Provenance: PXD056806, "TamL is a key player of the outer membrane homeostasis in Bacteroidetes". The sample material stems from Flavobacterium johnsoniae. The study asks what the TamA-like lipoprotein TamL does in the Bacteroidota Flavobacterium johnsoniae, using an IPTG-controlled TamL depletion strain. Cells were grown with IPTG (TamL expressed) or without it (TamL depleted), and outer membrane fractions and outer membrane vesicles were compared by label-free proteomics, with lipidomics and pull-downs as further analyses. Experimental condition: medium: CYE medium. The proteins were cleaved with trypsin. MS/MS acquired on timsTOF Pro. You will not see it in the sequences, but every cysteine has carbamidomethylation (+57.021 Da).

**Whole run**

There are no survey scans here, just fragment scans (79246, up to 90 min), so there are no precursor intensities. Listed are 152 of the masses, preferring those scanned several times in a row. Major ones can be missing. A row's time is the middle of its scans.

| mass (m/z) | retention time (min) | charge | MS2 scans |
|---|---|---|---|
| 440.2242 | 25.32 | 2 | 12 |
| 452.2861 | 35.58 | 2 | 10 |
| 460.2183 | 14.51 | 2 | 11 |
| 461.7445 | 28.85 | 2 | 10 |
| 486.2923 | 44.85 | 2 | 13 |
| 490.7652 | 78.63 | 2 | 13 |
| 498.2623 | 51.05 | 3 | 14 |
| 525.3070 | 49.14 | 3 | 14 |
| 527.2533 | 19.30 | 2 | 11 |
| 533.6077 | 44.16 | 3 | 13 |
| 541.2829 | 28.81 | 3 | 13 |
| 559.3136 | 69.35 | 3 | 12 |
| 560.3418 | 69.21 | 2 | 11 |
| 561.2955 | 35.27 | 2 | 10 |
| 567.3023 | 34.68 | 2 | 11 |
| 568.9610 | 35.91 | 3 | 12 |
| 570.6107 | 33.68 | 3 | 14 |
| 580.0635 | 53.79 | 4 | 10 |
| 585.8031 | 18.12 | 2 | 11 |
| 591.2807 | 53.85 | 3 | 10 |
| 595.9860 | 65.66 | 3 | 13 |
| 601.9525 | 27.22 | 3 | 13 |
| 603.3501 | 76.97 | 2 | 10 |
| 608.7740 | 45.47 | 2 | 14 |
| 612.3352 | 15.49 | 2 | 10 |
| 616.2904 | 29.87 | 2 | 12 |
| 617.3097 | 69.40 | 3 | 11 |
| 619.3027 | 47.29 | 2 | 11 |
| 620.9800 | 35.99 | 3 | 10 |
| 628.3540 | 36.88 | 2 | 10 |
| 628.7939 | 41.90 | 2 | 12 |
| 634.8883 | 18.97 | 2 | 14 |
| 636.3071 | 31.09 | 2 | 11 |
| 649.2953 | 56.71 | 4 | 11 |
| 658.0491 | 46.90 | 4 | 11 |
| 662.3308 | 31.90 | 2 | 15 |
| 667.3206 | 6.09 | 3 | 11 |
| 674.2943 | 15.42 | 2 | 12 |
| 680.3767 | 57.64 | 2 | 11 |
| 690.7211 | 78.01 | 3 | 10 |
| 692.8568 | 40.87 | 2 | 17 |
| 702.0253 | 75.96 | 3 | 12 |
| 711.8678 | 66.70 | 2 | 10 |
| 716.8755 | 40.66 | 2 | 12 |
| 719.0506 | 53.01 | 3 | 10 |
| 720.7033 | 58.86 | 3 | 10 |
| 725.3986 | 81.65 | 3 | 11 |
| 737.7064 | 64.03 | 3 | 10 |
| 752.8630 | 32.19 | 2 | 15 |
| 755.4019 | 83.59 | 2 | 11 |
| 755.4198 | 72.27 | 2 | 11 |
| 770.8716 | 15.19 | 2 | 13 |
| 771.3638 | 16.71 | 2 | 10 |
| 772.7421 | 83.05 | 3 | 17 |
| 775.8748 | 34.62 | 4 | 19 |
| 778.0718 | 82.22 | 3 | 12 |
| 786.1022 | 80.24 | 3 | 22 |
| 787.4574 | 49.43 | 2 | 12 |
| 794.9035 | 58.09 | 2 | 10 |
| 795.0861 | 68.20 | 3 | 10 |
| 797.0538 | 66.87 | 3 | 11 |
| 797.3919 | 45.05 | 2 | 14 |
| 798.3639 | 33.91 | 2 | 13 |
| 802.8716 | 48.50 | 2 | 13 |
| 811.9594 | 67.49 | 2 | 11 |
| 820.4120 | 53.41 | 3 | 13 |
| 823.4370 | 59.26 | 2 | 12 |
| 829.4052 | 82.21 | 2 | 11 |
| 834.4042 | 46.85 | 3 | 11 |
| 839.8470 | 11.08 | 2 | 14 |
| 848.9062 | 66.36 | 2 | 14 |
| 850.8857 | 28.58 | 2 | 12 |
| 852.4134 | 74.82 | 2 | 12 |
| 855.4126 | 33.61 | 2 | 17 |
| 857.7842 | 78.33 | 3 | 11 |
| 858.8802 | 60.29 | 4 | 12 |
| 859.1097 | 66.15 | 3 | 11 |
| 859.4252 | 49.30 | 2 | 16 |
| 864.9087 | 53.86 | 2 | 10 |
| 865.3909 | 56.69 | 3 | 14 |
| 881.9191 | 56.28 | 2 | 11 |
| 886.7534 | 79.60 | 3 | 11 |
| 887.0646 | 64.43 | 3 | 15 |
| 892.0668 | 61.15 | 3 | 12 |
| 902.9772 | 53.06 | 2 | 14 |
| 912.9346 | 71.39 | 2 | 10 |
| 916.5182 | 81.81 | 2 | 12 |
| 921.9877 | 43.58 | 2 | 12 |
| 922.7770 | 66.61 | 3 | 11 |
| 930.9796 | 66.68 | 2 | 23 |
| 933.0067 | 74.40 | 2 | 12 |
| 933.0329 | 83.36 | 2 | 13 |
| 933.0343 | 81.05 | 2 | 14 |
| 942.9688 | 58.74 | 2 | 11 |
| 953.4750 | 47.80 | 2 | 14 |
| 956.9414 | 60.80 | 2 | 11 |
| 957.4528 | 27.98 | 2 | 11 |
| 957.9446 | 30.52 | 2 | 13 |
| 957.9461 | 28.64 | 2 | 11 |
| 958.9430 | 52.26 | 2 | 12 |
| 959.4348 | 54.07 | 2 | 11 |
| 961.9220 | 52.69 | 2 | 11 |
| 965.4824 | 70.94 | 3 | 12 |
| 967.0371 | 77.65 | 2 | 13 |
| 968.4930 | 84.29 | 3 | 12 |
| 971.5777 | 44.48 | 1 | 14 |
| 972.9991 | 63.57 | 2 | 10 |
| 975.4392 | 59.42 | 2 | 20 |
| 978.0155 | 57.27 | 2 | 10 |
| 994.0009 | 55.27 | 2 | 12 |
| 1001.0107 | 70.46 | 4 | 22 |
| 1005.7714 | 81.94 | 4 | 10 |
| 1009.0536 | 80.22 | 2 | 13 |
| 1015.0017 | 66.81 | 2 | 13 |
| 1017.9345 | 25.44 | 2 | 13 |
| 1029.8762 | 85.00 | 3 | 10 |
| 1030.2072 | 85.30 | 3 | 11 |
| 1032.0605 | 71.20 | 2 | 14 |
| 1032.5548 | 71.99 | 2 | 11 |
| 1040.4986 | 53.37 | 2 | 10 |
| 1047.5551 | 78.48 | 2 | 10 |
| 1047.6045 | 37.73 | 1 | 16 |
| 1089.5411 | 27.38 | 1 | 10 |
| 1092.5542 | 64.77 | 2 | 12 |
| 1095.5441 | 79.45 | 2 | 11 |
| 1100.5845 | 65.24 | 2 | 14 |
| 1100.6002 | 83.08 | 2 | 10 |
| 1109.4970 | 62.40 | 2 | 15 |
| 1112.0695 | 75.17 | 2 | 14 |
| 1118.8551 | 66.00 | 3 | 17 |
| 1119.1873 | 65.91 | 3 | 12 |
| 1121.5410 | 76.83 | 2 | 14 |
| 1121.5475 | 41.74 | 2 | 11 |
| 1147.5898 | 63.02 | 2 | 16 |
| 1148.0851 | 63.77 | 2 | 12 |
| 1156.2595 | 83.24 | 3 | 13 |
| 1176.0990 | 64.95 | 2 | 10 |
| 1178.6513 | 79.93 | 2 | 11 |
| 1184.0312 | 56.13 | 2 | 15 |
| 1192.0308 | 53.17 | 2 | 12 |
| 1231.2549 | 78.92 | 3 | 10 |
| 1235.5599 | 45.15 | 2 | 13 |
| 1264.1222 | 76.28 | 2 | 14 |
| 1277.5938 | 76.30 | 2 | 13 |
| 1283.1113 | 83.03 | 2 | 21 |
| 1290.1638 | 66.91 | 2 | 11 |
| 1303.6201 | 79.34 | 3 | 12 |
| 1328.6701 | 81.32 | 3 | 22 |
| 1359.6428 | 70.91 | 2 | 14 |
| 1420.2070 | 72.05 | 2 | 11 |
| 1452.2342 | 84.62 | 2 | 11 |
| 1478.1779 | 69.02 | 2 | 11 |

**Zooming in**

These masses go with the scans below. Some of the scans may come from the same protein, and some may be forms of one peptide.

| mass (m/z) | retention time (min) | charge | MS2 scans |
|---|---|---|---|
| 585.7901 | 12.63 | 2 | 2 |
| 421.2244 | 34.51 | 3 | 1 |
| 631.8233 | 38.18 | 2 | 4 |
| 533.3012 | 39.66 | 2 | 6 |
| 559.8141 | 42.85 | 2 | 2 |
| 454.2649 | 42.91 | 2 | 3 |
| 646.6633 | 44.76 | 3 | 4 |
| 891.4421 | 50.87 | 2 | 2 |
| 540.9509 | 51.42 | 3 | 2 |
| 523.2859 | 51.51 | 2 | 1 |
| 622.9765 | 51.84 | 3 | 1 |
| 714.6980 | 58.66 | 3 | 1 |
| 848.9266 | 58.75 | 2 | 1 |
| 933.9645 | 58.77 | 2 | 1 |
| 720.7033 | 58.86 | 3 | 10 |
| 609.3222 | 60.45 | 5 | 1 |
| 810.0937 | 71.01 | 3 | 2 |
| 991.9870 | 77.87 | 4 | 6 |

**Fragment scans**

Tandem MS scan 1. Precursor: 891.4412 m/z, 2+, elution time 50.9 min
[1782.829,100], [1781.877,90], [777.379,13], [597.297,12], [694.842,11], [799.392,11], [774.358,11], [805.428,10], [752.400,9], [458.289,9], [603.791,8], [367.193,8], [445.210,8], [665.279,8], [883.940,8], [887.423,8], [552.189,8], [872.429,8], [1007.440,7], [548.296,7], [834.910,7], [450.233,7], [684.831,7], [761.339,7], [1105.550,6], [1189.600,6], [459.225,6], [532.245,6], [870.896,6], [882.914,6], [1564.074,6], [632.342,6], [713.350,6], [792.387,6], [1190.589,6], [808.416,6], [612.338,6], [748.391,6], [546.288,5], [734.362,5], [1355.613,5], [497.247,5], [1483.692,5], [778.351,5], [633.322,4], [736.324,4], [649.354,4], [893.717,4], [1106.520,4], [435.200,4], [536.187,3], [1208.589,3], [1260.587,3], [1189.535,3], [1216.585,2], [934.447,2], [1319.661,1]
Fragment ions:
mz,ion
546.288,y5
805.428,y7
603.791,y11^2+
1319.661,y12
777.379,y14^2+
748.391,b7
1105.550,b10
1189.535,y11-17
694.842,y13-18^2+
445.210,b4-18
774.358,b14-17^2+
1781.877,precursor
Call: VEFSITANDKMVNDAK
Certainty: 90%

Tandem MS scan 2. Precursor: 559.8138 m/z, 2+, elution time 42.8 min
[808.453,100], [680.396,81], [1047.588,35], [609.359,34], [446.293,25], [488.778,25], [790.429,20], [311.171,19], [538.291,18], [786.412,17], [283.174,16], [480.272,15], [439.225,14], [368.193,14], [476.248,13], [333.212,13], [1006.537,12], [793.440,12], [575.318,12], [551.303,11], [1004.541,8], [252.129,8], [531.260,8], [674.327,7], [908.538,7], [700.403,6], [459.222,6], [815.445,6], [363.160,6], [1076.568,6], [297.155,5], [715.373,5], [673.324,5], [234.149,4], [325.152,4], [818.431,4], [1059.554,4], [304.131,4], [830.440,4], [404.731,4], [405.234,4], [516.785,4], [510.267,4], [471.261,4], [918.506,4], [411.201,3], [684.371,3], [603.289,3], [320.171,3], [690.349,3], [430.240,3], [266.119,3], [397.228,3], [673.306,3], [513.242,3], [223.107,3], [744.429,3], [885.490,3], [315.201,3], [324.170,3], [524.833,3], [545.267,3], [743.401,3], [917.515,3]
Fragment ions:
mz,ion
234.149,y2
333.212,y3
446.293,y4
609.359,y5
680.396,y6
808.453,y7
404.731,y7^2+
488.778,y9^2+
1047.588,y10
311.171,b4
439.225,b5
510.267,b6
673.324,b7
786.412,b8
885.490,b9
315.201,y3-18
283.174,a4
551.303,precursor-17^2+
297.155,int. S[Dehydrated]VQ
368.193,int. AS[Dehydrated]VQ
476.248,int. QAYL
405.234,y7^2+ M+1
Call: AAS[Dehydrated]VQAYLVSK
Certainty: 85%

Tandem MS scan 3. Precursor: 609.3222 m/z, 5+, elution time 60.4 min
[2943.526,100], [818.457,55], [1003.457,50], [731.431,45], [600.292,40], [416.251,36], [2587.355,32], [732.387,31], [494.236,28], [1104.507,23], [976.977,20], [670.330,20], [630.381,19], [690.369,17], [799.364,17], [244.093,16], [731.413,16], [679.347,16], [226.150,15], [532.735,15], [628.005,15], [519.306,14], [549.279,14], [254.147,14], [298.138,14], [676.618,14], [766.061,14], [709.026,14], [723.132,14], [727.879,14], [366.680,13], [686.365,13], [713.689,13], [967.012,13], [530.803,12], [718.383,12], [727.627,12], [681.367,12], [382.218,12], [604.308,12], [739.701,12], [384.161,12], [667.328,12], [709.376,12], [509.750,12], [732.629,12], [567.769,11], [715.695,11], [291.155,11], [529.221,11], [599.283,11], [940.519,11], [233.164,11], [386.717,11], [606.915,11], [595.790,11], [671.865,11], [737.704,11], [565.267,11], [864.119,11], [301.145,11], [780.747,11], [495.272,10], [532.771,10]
Fragment ions:
mz,ion
416.251,y4
630.381,y6
731.431,y7
818.457,y8
530.803,y10^2+
2587.355,y23
2943.526,y27
732.387,b14^2+
244.093,int. GEG
Call: VGEGIHLTLNENSVRFDTNKSTLTPTAK
Certainty: 90%

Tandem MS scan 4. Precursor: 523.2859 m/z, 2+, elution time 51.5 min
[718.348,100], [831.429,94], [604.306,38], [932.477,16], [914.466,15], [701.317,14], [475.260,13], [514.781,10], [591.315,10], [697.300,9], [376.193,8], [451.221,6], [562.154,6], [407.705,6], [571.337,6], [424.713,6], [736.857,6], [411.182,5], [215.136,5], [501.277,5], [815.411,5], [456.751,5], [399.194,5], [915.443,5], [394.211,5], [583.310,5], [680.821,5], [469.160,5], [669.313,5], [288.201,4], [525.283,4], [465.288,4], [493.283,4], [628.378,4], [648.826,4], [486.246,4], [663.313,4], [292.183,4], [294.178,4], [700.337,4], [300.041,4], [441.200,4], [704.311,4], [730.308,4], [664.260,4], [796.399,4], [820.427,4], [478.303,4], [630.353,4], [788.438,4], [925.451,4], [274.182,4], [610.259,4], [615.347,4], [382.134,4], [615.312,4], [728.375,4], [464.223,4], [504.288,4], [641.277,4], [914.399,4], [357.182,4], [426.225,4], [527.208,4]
Fragment ions:
mz,ion
274.182,y2
475.260,y4
604.306,y5
718.348,y6
831.429,y7
932.477,y8
215.136,b2
700.337,y6-18
701.317,y6-17
407.705,y7-17^2+
914.466,y8-18
915.443,y8-17
Call: LTLNENSVR
Certainty: 99%

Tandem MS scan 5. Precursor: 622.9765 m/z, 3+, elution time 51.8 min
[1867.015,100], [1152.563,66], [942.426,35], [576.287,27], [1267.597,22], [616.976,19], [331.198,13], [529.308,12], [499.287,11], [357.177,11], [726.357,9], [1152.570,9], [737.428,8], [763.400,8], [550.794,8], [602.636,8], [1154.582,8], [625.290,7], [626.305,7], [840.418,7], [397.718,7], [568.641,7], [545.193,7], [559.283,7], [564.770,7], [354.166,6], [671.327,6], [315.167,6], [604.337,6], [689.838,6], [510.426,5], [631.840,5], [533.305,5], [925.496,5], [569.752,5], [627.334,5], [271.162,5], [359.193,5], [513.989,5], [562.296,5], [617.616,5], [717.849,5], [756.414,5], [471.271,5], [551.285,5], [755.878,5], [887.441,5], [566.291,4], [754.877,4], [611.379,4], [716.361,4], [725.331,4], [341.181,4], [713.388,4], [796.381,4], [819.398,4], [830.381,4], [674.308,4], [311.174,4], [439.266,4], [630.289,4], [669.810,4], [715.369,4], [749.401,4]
Fragment ions:
mz,ion
559.283,y5
674.308,y6
942.426,y9
1152.563,y11
1267.597,y12
669.810,y13^2+
726.357,y14^2+
754.877,y15^2+
359.193,b4
529.308,b6
715.369,b8
925.496,b10
625.290,y12-18^2+
717.849,y14-17^2+
341.181,b4-18
331.198,a4
616.976,precursor-18^3+
315.167,int. SGLG
357.177,int. GIAD
Call: TSGLGIADPIAT[Dehydrated]NDTPEGR
Certainty: 35%

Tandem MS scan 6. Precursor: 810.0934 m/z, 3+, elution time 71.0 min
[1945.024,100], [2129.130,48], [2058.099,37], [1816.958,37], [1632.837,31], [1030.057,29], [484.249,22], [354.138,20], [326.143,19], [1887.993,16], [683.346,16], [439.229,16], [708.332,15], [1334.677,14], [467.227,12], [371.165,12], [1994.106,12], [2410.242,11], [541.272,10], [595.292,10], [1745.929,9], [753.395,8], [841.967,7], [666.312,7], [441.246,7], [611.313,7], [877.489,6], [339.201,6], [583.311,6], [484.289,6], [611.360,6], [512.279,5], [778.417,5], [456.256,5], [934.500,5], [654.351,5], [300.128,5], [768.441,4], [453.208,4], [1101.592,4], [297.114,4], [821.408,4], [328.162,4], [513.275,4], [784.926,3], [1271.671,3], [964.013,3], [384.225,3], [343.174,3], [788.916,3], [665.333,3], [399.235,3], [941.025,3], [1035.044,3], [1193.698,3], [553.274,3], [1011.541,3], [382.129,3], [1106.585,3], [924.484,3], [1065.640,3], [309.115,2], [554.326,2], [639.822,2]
Fragment ions:
mz,ion
708.332,y6
821.408,y7
934.500,y8
1334.677,y14
1632.837,y18
1745.929,y19
1816.958,y20
1887.993,y21
1945.024,y22
2058.099,y23
2129.130,y24
300.128,b4
371.165,b5
484.249,b6
541.272,b7
683.346,b9
924.484,b12
964.013,y22-18^2+
1994.106,y23-64
354.138,b5-17
467.227,b6-17
665.333,b9-18
666.312,b9-17
778.417,b10-18
343.174,a5
456.256,a6
513.275,a7
Call: GGNAALGAAIGAAVGGGTGALIGNKM[Oxidation]DK
Certainty: 90%

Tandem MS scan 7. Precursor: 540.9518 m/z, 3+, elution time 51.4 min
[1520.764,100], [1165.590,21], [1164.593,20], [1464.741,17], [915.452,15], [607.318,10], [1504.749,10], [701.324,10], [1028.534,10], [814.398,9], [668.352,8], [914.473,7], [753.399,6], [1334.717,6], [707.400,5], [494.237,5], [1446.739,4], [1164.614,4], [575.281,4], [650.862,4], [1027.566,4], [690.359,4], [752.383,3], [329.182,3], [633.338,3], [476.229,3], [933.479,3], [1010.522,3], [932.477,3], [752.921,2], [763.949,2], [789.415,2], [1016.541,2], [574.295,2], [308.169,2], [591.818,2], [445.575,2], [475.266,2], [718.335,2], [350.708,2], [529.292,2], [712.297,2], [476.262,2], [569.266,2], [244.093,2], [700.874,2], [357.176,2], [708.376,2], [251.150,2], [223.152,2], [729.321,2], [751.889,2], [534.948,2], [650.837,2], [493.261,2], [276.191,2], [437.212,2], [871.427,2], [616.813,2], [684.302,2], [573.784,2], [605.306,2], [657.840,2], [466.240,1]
Fragment ions: no ion series assigned
Call: unidentified

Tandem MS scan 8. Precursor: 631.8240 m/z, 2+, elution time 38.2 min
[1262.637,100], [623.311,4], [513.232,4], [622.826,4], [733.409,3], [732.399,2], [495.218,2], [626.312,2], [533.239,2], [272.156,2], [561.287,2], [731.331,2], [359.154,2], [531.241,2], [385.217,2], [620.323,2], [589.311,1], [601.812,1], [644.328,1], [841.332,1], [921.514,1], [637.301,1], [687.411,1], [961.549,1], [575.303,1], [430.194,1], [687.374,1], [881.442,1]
Fragment ions:
mz,ion
359.154,y3
430.194,y4
531.241,y5
644.328,y6
385.217,b3
732.399,b6
513.232,y5-18
626.312,y6-18
622.826,precursor-18^2+
623.311,precursor-17^2+
1262.637,precursor
Call: RVEFSITAN[Ammonia-loss]DK
Certainty: 60%

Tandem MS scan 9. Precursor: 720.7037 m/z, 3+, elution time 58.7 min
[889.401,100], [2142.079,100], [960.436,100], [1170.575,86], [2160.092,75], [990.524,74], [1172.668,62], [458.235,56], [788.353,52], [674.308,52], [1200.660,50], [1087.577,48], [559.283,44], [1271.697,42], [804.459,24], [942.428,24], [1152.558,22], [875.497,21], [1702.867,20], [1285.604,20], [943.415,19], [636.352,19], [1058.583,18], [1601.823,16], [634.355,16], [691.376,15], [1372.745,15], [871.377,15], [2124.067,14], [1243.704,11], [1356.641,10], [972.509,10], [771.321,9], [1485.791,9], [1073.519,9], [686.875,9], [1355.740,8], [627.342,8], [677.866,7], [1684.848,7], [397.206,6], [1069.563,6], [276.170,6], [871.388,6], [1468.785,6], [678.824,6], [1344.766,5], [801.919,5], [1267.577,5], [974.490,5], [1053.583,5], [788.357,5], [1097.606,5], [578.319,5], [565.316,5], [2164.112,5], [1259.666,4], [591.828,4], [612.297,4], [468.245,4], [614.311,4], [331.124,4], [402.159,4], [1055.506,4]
Fragment ions:
mz,ion
458.235,y4
559.283,y5
674.308,y6
788.353,y7
889.401,y8
960.436,y9
1073.519,y10
1170.575,y11
1285.604,y12
1356.641,y13
678.824,y13^2+
276.170,b2
634.355,b6
691.376,b7
804.459,b8
875.497,b9
990.524,b10
1087.577,b11
1200.660,b12
1271.697,b13
636.352,b13^2+
1372.745,b14
686.875,b14^2+
1601.823,b16
1702.867,b17
771.321,y7-17
871.388,y8-18
942.428,y9-18
943.415,y9-17
1055.506,y10-18
1152.558,y11-18
972.509,b10-18
1069.563,b11-18
591.828,b12-18^2+
627.342,b13-18^2+
677.866,b14-18^2+
1468.785,b15-18
1684.848,b17-18
1172.668,a12
1243.704,a13
2160.092,precursor
331.124,int. TND
397.206,int. IADP
402.159,int. ATND
612.297,int. PIATND
Call: FKTSGLGIADPIATNDTPEGR
Certainty: 99%

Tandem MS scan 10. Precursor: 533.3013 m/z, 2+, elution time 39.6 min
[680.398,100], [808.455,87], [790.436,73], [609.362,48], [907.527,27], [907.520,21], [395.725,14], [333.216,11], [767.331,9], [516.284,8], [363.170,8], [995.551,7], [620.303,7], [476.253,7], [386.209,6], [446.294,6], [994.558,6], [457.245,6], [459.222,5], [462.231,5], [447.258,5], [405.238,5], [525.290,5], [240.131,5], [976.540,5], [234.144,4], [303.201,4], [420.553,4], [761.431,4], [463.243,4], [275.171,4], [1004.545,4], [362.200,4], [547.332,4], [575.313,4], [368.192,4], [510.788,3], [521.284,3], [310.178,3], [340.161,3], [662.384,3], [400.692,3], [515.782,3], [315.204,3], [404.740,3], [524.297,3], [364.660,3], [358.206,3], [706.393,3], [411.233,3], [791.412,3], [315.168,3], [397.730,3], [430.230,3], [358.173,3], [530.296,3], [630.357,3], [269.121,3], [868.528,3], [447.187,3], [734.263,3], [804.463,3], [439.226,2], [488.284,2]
Compared with scan 2, this peptide measures about 53.03 Da lighter. Shared peaks include scan 2's y2, y3, y4, y5, y6 and y7. Moved by the same mass: that scan's b5 to 386.209 (b4 here), b6 to 457.245 (b5 here), b7 to 620.303 (b6 here), y10 to 994.558 (y9 here).
Fragment ions:
mz,ion
234.144,y2
333.216,y3
446.294,y4
609.362,y5
680.398,y6
808.455,y7
907.527,y8
994.558,y9
386.209,b4
457.245,b5
620.303,b6
315.204,y3-18
662.384,y6-18
790.436,y7-18
395.725,y7-18^2+
976.540,y9-18
240.131,b3-18
368.192,b4-18
439.226,b5-18
358.206,a4
524.297,precursor-18^2+
315.168,int. SVQ
447.258,int. AYLV
476.253,int. QAYL
Call: ASVQAYLVSK
Certainty: 99%

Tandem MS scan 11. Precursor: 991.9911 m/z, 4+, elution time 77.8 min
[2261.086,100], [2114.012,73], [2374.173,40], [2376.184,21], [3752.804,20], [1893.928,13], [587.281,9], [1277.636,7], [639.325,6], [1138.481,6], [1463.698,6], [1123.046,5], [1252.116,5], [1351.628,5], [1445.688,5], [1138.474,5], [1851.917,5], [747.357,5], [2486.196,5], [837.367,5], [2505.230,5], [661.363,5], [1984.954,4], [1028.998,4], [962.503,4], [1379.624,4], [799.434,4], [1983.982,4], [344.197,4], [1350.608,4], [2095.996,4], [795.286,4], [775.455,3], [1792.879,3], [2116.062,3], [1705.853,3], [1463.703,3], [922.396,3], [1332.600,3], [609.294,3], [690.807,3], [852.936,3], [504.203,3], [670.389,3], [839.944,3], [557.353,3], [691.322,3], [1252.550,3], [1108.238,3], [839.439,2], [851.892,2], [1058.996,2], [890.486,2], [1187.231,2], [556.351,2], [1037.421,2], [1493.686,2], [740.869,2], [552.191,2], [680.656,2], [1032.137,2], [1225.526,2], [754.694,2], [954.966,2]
Fragment ions:
mz,ion
661.363,y6
1277.636,y11
639.325,y11^2+
839.439,y15^2+
1792.879,y16
1893.928,y17
1028.998,y18^2+
2114.012,y19
2261.086,y20
2374.173,y21
3752.804,y33
556.351,b5
670.389,b6
799.434,b7
962.503,b8
1350.608,b12
1463.703,b13
1851.917,b16
2095.996,y19-18
1493.686,y27-17^2+
1332.600,b12-18
1445.688,b13-18
344.197,int. PVF
587.281,int. PVFNE
839.944,y15^2+ M+1
Call: LVPVFNEYGDTDIQIFGYTDNTGKPEYNLTLSGQR
Certainty: 90%

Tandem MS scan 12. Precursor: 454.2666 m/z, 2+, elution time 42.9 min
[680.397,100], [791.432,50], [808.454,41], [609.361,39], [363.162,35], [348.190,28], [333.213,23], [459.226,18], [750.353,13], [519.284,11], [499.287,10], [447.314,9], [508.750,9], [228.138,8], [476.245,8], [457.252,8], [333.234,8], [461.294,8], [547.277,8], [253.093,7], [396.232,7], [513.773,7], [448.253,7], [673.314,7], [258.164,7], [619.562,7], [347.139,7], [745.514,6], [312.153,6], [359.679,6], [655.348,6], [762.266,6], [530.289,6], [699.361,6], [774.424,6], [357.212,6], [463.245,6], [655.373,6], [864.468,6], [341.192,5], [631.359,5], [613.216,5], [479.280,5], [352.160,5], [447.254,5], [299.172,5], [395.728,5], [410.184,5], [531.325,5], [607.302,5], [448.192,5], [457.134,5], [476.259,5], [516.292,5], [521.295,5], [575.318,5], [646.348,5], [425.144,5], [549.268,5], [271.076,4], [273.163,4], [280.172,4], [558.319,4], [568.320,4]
Relative to scan 10, the neutral mass is about 158.07 Da lighter. The peaks in common include that scan's y3, y5, y6 and y7. Moved by the same mass: scan 10's b5 to 299.172 (b3 here).
Fragment ions:
mz,ion
333.213,y3
609.361,y5
680.397,y6
808.454,y7
299.172,b3
575.318,b5
791.432,y7-17
395.728,y7-18^2+
348.190,int. AYL
Call: VQAYLVSK
Certainty: 95%

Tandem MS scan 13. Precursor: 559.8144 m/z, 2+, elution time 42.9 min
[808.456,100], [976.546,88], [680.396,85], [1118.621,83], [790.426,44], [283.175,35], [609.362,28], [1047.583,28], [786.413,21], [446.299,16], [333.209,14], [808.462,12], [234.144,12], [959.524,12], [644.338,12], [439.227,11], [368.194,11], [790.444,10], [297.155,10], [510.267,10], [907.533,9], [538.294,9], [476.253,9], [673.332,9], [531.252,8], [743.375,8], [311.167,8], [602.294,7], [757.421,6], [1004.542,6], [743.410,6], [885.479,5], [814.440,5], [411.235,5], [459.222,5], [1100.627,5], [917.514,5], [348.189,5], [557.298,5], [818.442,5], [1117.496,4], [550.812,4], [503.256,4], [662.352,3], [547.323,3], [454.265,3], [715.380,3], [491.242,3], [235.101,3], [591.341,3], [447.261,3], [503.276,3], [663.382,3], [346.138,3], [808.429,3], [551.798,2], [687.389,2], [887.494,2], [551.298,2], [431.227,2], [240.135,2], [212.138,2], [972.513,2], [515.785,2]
The same precursor as scan 2 and at about the same time. Shared peaks include that scan's b9, y2, y3, y4, y5, y6, y7 and y10.
Fragment ions:
mz,ion
234.144,y2
333.209,y3
446.299,y4
609.362,y5
680.396,y6
808.456,y7
907.533,y8
454.265,y8^2+
976.546,y9
1047.583,y10
311.167,b4
439.227,b5
510.267,b6
673.332,b7
786.413,b8
885.479,b9
972.513,b10
591.341,y5-18
790.444,y7-18
959.524,y9-17
515.785,y10-17^2+
283.175,a4
411.235,a5
550.812,precursor-18^2+
551.298,precursor-17^2+
1118.621,precursor
240.135,int. AS[Dehydrated]V
297.155,int. S[Dehydrated]VQ
348.189,int. AYL
368.194,int. AS[Dehydrated]VQ
447.261,int. AYLV
476.253,int. QAYL
551.798,precursor-17^2+ M+1
Call: AAS[Dehydrated]VQAYLVSK
Certainty: 90%

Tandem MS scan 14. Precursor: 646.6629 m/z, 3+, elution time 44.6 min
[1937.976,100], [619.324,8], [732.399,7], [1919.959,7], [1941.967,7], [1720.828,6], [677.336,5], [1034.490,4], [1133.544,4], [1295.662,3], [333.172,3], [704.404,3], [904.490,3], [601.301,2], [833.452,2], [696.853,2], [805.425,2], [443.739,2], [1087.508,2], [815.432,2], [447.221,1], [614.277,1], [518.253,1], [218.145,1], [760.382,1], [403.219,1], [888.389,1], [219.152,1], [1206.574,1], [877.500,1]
Fragment ions:
mz,ion
333.172,y3
447.221,y4
677.336,y6
805.425,y7
403.219,y7^2+
1034.490,y9
1206.574,y11
619.324,b5
732.399,b6
833.452,b7
904.490,b8
1133.544,b10
696.853,b12^2+
1720.828,b15
1087.508,y10-18
601.301,b5-18
815.432,b7-18
443.739,b8-18^2+
1937.976,precursor
Call: RVEFSITANDKMVNDAK
Certainty: 99%

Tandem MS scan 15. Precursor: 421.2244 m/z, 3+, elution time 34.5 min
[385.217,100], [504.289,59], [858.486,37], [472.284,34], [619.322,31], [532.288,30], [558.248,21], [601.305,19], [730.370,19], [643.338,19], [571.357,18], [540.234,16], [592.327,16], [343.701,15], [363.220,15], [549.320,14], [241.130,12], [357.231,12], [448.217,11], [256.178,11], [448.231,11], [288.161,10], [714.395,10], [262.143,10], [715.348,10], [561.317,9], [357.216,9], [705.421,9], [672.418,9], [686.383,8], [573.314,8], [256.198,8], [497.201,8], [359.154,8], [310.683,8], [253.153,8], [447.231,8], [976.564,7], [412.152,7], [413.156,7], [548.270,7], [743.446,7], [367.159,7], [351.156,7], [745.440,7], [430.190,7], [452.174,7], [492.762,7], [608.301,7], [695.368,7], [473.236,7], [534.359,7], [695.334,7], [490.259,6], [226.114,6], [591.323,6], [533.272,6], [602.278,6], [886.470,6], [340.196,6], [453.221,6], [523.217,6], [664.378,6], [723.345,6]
Fragment ions:
mz,ion
262.143,y2
643.338,y6
730.370,y7
256.178,b2
385.217,b3
532.288,b4
619.322,b5
886.470,b8
359.154,y3-17
430.190,y4-17
601.305,b5-18
714.395,b6-18
357.231,a3
504.289,a4
591.323,a5
858.486,a8
Call: RVEFSIT[Dehydrated]ANDK
Certainty: 50%
Alternatives: RVEFS[Dehydrated]ITANDK - 15%
Too few site-determining ions to place the modification firmly.

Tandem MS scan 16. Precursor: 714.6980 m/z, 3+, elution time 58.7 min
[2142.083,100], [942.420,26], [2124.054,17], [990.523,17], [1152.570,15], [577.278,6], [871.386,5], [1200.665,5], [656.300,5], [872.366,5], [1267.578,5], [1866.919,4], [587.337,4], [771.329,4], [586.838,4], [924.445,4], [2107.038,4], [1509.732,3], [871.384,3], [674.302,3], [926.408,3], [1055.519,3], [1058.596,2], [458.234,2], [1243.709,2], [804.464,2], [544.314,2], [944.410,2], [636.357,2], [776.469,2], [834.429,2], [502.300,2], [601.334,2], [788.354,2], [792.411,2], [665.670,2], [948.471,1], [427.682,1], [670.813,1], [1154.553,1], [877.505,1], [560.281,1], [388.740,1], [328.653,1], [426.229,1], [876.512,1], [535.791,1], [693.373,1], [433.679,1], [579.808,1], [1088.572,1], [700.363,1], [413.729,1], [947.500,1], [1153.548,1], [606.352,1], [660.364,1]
Compared with scan 9, this peptide measures about 18.02 Da lighter. Shared peaks include scan 9's b8, b10, b12, b13^2+, y4, y6 and y7. Moved by the same mass: that scan's y8 to 871.386, y9 to 942.420, y10 to 1055.519, y11 to 1152.570, y12 to 1267.578.
Fragment ions:
mz,ion
458.234,y4
674.302,y6
788.354,y7
871.386,y8
942.420,y9
1055.519,y10
1152.570,y11
1267.578,y12
1866.919,y19
804.464,b8
990.523,b10
1200.665,b12
636.357,b13^2+
792.411,b16^2+
656.300,y6-18
328.653,y6-18^2+
771.329,y7-17
427.682,y8-17^2+
834.429,b17-17^2+
776.469,a8
2142.083,precursor
Call: FKTSGLGIADPIAT[Dehydrated]NDTPEGR
Certainty: 90%

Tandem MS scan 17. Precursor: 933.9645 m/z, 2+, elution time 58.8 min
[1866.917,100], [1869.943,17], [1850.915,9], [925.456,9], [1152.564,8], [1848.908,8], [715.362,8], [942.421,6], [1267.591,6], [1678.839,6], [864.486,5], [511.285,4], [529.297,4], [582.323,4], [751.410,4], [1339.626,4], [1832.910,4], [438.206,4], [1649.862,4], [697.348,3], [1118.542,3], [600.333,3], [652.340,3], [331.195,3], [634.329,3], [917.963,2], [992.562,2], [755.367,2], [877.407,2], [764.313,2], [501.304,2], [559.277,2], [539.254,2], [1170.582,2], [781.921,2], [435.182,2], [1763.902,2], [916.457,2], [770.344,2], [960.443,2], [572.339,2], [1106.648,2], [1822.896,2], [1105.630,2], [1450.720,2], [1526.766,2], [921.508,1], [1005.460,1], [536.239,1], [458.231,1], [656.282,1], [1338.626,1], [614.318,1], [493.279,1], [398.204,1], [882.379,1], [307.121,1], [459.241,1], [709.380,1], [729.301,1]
Fragment ions:
mz,ion
458.231,y4
559.277,y5
770.344,y7
942.421,y9
1152.564,y11
1267.591,y12
1338.626,y13
1678.839,y17
529.297,b6
600.333,b7
715.362,b8
398.204,b5-18
511.285,b6-18
582.323,b7-18
697.348,b8-18
501.304,a6
572.339,a7
925.456,precursor-17^2+
1866.917,precursor
Call: TSGLGIADPIATND[Dehydrated]TPEGR
Certainty: 25%
Alternatives: TSGLGIADPIAT[Dehydrated]NDTPEGR - 5%; TSGLGIADPIATNDT[Dehydrated]PEGR - 5%
Too few site-determining ions to place the modification firmly.

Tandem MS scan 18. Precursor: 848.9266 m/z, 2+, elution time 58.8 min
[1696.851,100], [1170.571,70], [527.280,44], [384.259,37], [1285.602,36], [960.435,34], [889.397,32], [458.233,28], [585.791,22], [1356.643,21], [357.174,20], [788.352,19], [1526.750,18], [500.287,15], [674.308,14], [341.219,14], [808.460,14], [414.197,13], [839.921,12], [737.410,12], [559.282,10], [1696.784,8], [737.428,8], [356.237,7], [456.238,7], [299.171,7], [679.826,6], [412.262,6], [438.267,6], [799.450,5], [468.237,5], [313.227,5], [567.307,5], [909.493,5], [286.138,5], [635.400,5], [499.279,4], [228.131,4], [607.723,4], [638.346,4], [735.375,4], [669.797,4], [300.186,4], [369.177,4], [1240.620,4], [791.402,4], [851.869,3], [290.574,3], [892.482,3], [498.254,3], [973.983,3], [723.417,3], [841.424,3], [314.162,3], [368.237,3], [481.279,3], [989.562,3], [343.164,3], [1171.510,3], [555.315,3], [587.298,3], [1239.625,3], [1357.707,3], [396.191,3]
Compared with scan 9, this peptide measures about 463.25 Da lighter. Recurring here: that scan's y5, y6, y7, y8, y9, y11, y12 and y13. Moved by the same mass: that scan's b7 to 228.131 (b3 here), b10 to 527.280 (b6 here), b13 to 808.460 (b9 here), b14 to 909.493 (b10 here), b17 to 1239.625 (b13 here).
Fragment ions:
mz,ion
458.233,y4
559.282,y5
674.308,y6
788.352,y7
889.397,y8
960.435,y9
1170.571,y11
585.791,y11^2+
1285.602,y12
1356.643,y13
735.375,y14^2+
1526.750,y15
228.131,b3
341.219,b4
412.262,b5
527.280,b6
737.428,b8
808.460,b9
909.493,b10
1239.625,b13
384.259,a5
839.921,precursor-18^2+
1696.851,precursor
357.174,int. GIAD
1240.620,b13 M+1
Call: GLGIADPIATNDTPEGR
Certainty: 99%

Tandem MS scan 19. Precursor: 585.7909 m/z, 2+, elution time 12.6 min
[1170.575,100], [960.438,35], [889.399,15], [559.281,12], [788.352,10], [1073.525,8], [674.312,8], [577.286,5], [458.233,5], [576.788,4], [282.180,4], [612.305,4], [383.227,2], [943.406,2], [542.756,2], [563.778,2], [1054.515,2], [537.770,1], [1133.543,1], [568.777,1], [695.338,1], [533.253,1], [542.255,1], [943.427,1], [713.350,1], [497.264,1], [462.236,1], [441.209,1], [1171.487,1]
Against scan 18, the neutral mass is about 526.27 Da lighter. Shared peaks include that scan's y4, y5, y6, y7, y8 and y9. Shifted by that mass: that scan's b10 to 383.227 (b4 here), b13 to 713.350 (b7 here).
Fragment ions:
mz,ion
458.233,y4
559.281,y5
674.312,y6
788.352,y7
889.399,y8
960.438,y9
1073.525,y10
282.180,b3
383.227,b4
497.264,b5
612.305,b6
713.350,b7
441.209,y4-17
542.255,y5-17
943.406,y9-17
695.338,b7-18
576.788,precursor-18^2+
577.286,precursor-17^2+
1170.575,precursor
Call: PIATNDTPEGR
Certainty: 99%

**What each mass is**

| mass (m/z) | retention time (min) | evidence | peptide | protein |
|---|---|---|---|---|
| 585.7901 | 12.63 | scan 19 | PIATNDTPEGR | OmpA/MotB domain protein (A5FNC8) |
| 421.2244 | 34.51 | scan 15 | RVEFSIT[Dehydrated]ANDK (uncertain) | OmpA/MotB domain protein (A5FNC8), if the peptide is right |
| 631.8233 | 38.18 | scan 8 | RVEFSITAN[Ammonia-loss]DK (uncertain) | OmpA/MotB domain protein (A5FNC8), if the peptide is right |
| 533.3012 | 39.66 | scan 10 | ASVQAYLVSK | OmpA/MotB domain protein (A5FNC8) |
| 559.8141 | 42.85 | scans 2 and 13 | AAS[Dehydrated]VQAYLVSK | OmpA/MotB domain protein (A5FNC8) |
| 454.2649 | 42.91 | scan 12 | VQAYLVSK | OmpA/MotB domain protein (A5FNC8) |
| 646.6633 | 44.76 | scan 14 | RVEFSITANDKMVNDAK | OmpA/MotB domain protein (A5FNC8) |
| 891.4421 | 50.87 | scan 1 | VEFSITANDKMVNDAK | OmpA/MotB domain protein (A5FNC8) |
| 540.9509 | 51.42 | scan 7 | unassigned | - |
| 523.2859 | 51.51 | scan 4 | LTLNENSVR | OmpA/MotB domain protein (A5FNC8) |
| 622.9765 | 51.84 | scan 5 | TSGLGIADPIAT[Dehydrated]NDTPEGR (only a guess) | OmpA/MotB domain protein (A5FNC8), if the peptide is right |
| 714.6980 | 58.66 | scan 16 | FKTSGLGIADPIAT[Dehydrated]NDTPEGR | OmpA/MotB domain protein (A5FNC8) |
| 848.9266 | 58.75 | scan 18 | GLGIADPIATNDTPEGR | OmpA/MotB domain protein (A5FNC8) |
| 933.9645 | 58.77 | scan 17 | TSGLGIADPIATND[Dehydrated]TPEGR (only a guess) | OmpA/MotB domain protein (A5FNC8), if the peptide is right |
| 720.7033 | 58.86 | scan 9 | FKTSGLGIADPIATNDTPEGR | OmpA/MotB domain protein (A5FNC8) |
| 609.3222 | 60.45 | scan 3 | VGEGIHLTLNENSVRFDTNKSTLTPTAK | OmpA/MotB domain protein (A5FNC8) |
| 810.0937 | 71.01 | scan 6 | GGNAALGAAIGAAVGGGTGALIGNKM[Oxidation]DK | OmpA/MotB domain protein (A5FNC8) |
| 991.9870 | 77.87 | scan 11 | LVPVFNEYGDTDIQIFGYTDNTGKPEYNLTLSGQR | OmpA/MotB domain protein (A5FNC8) |

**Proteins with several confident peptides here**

- Scans 1, 2, 3, 4, 6, 9, 10, 11, 12, 13, 14, 16, 18 and 19: 12 peptides of OmpA/MotB domain protein (Fjoh_0258, A5FNC8). These scans cover residues 56-83, 100-127, 133-178, 185-205 and 210-226 of its 231 residues. Scans 5, 8, 15 and 17 may belong here too.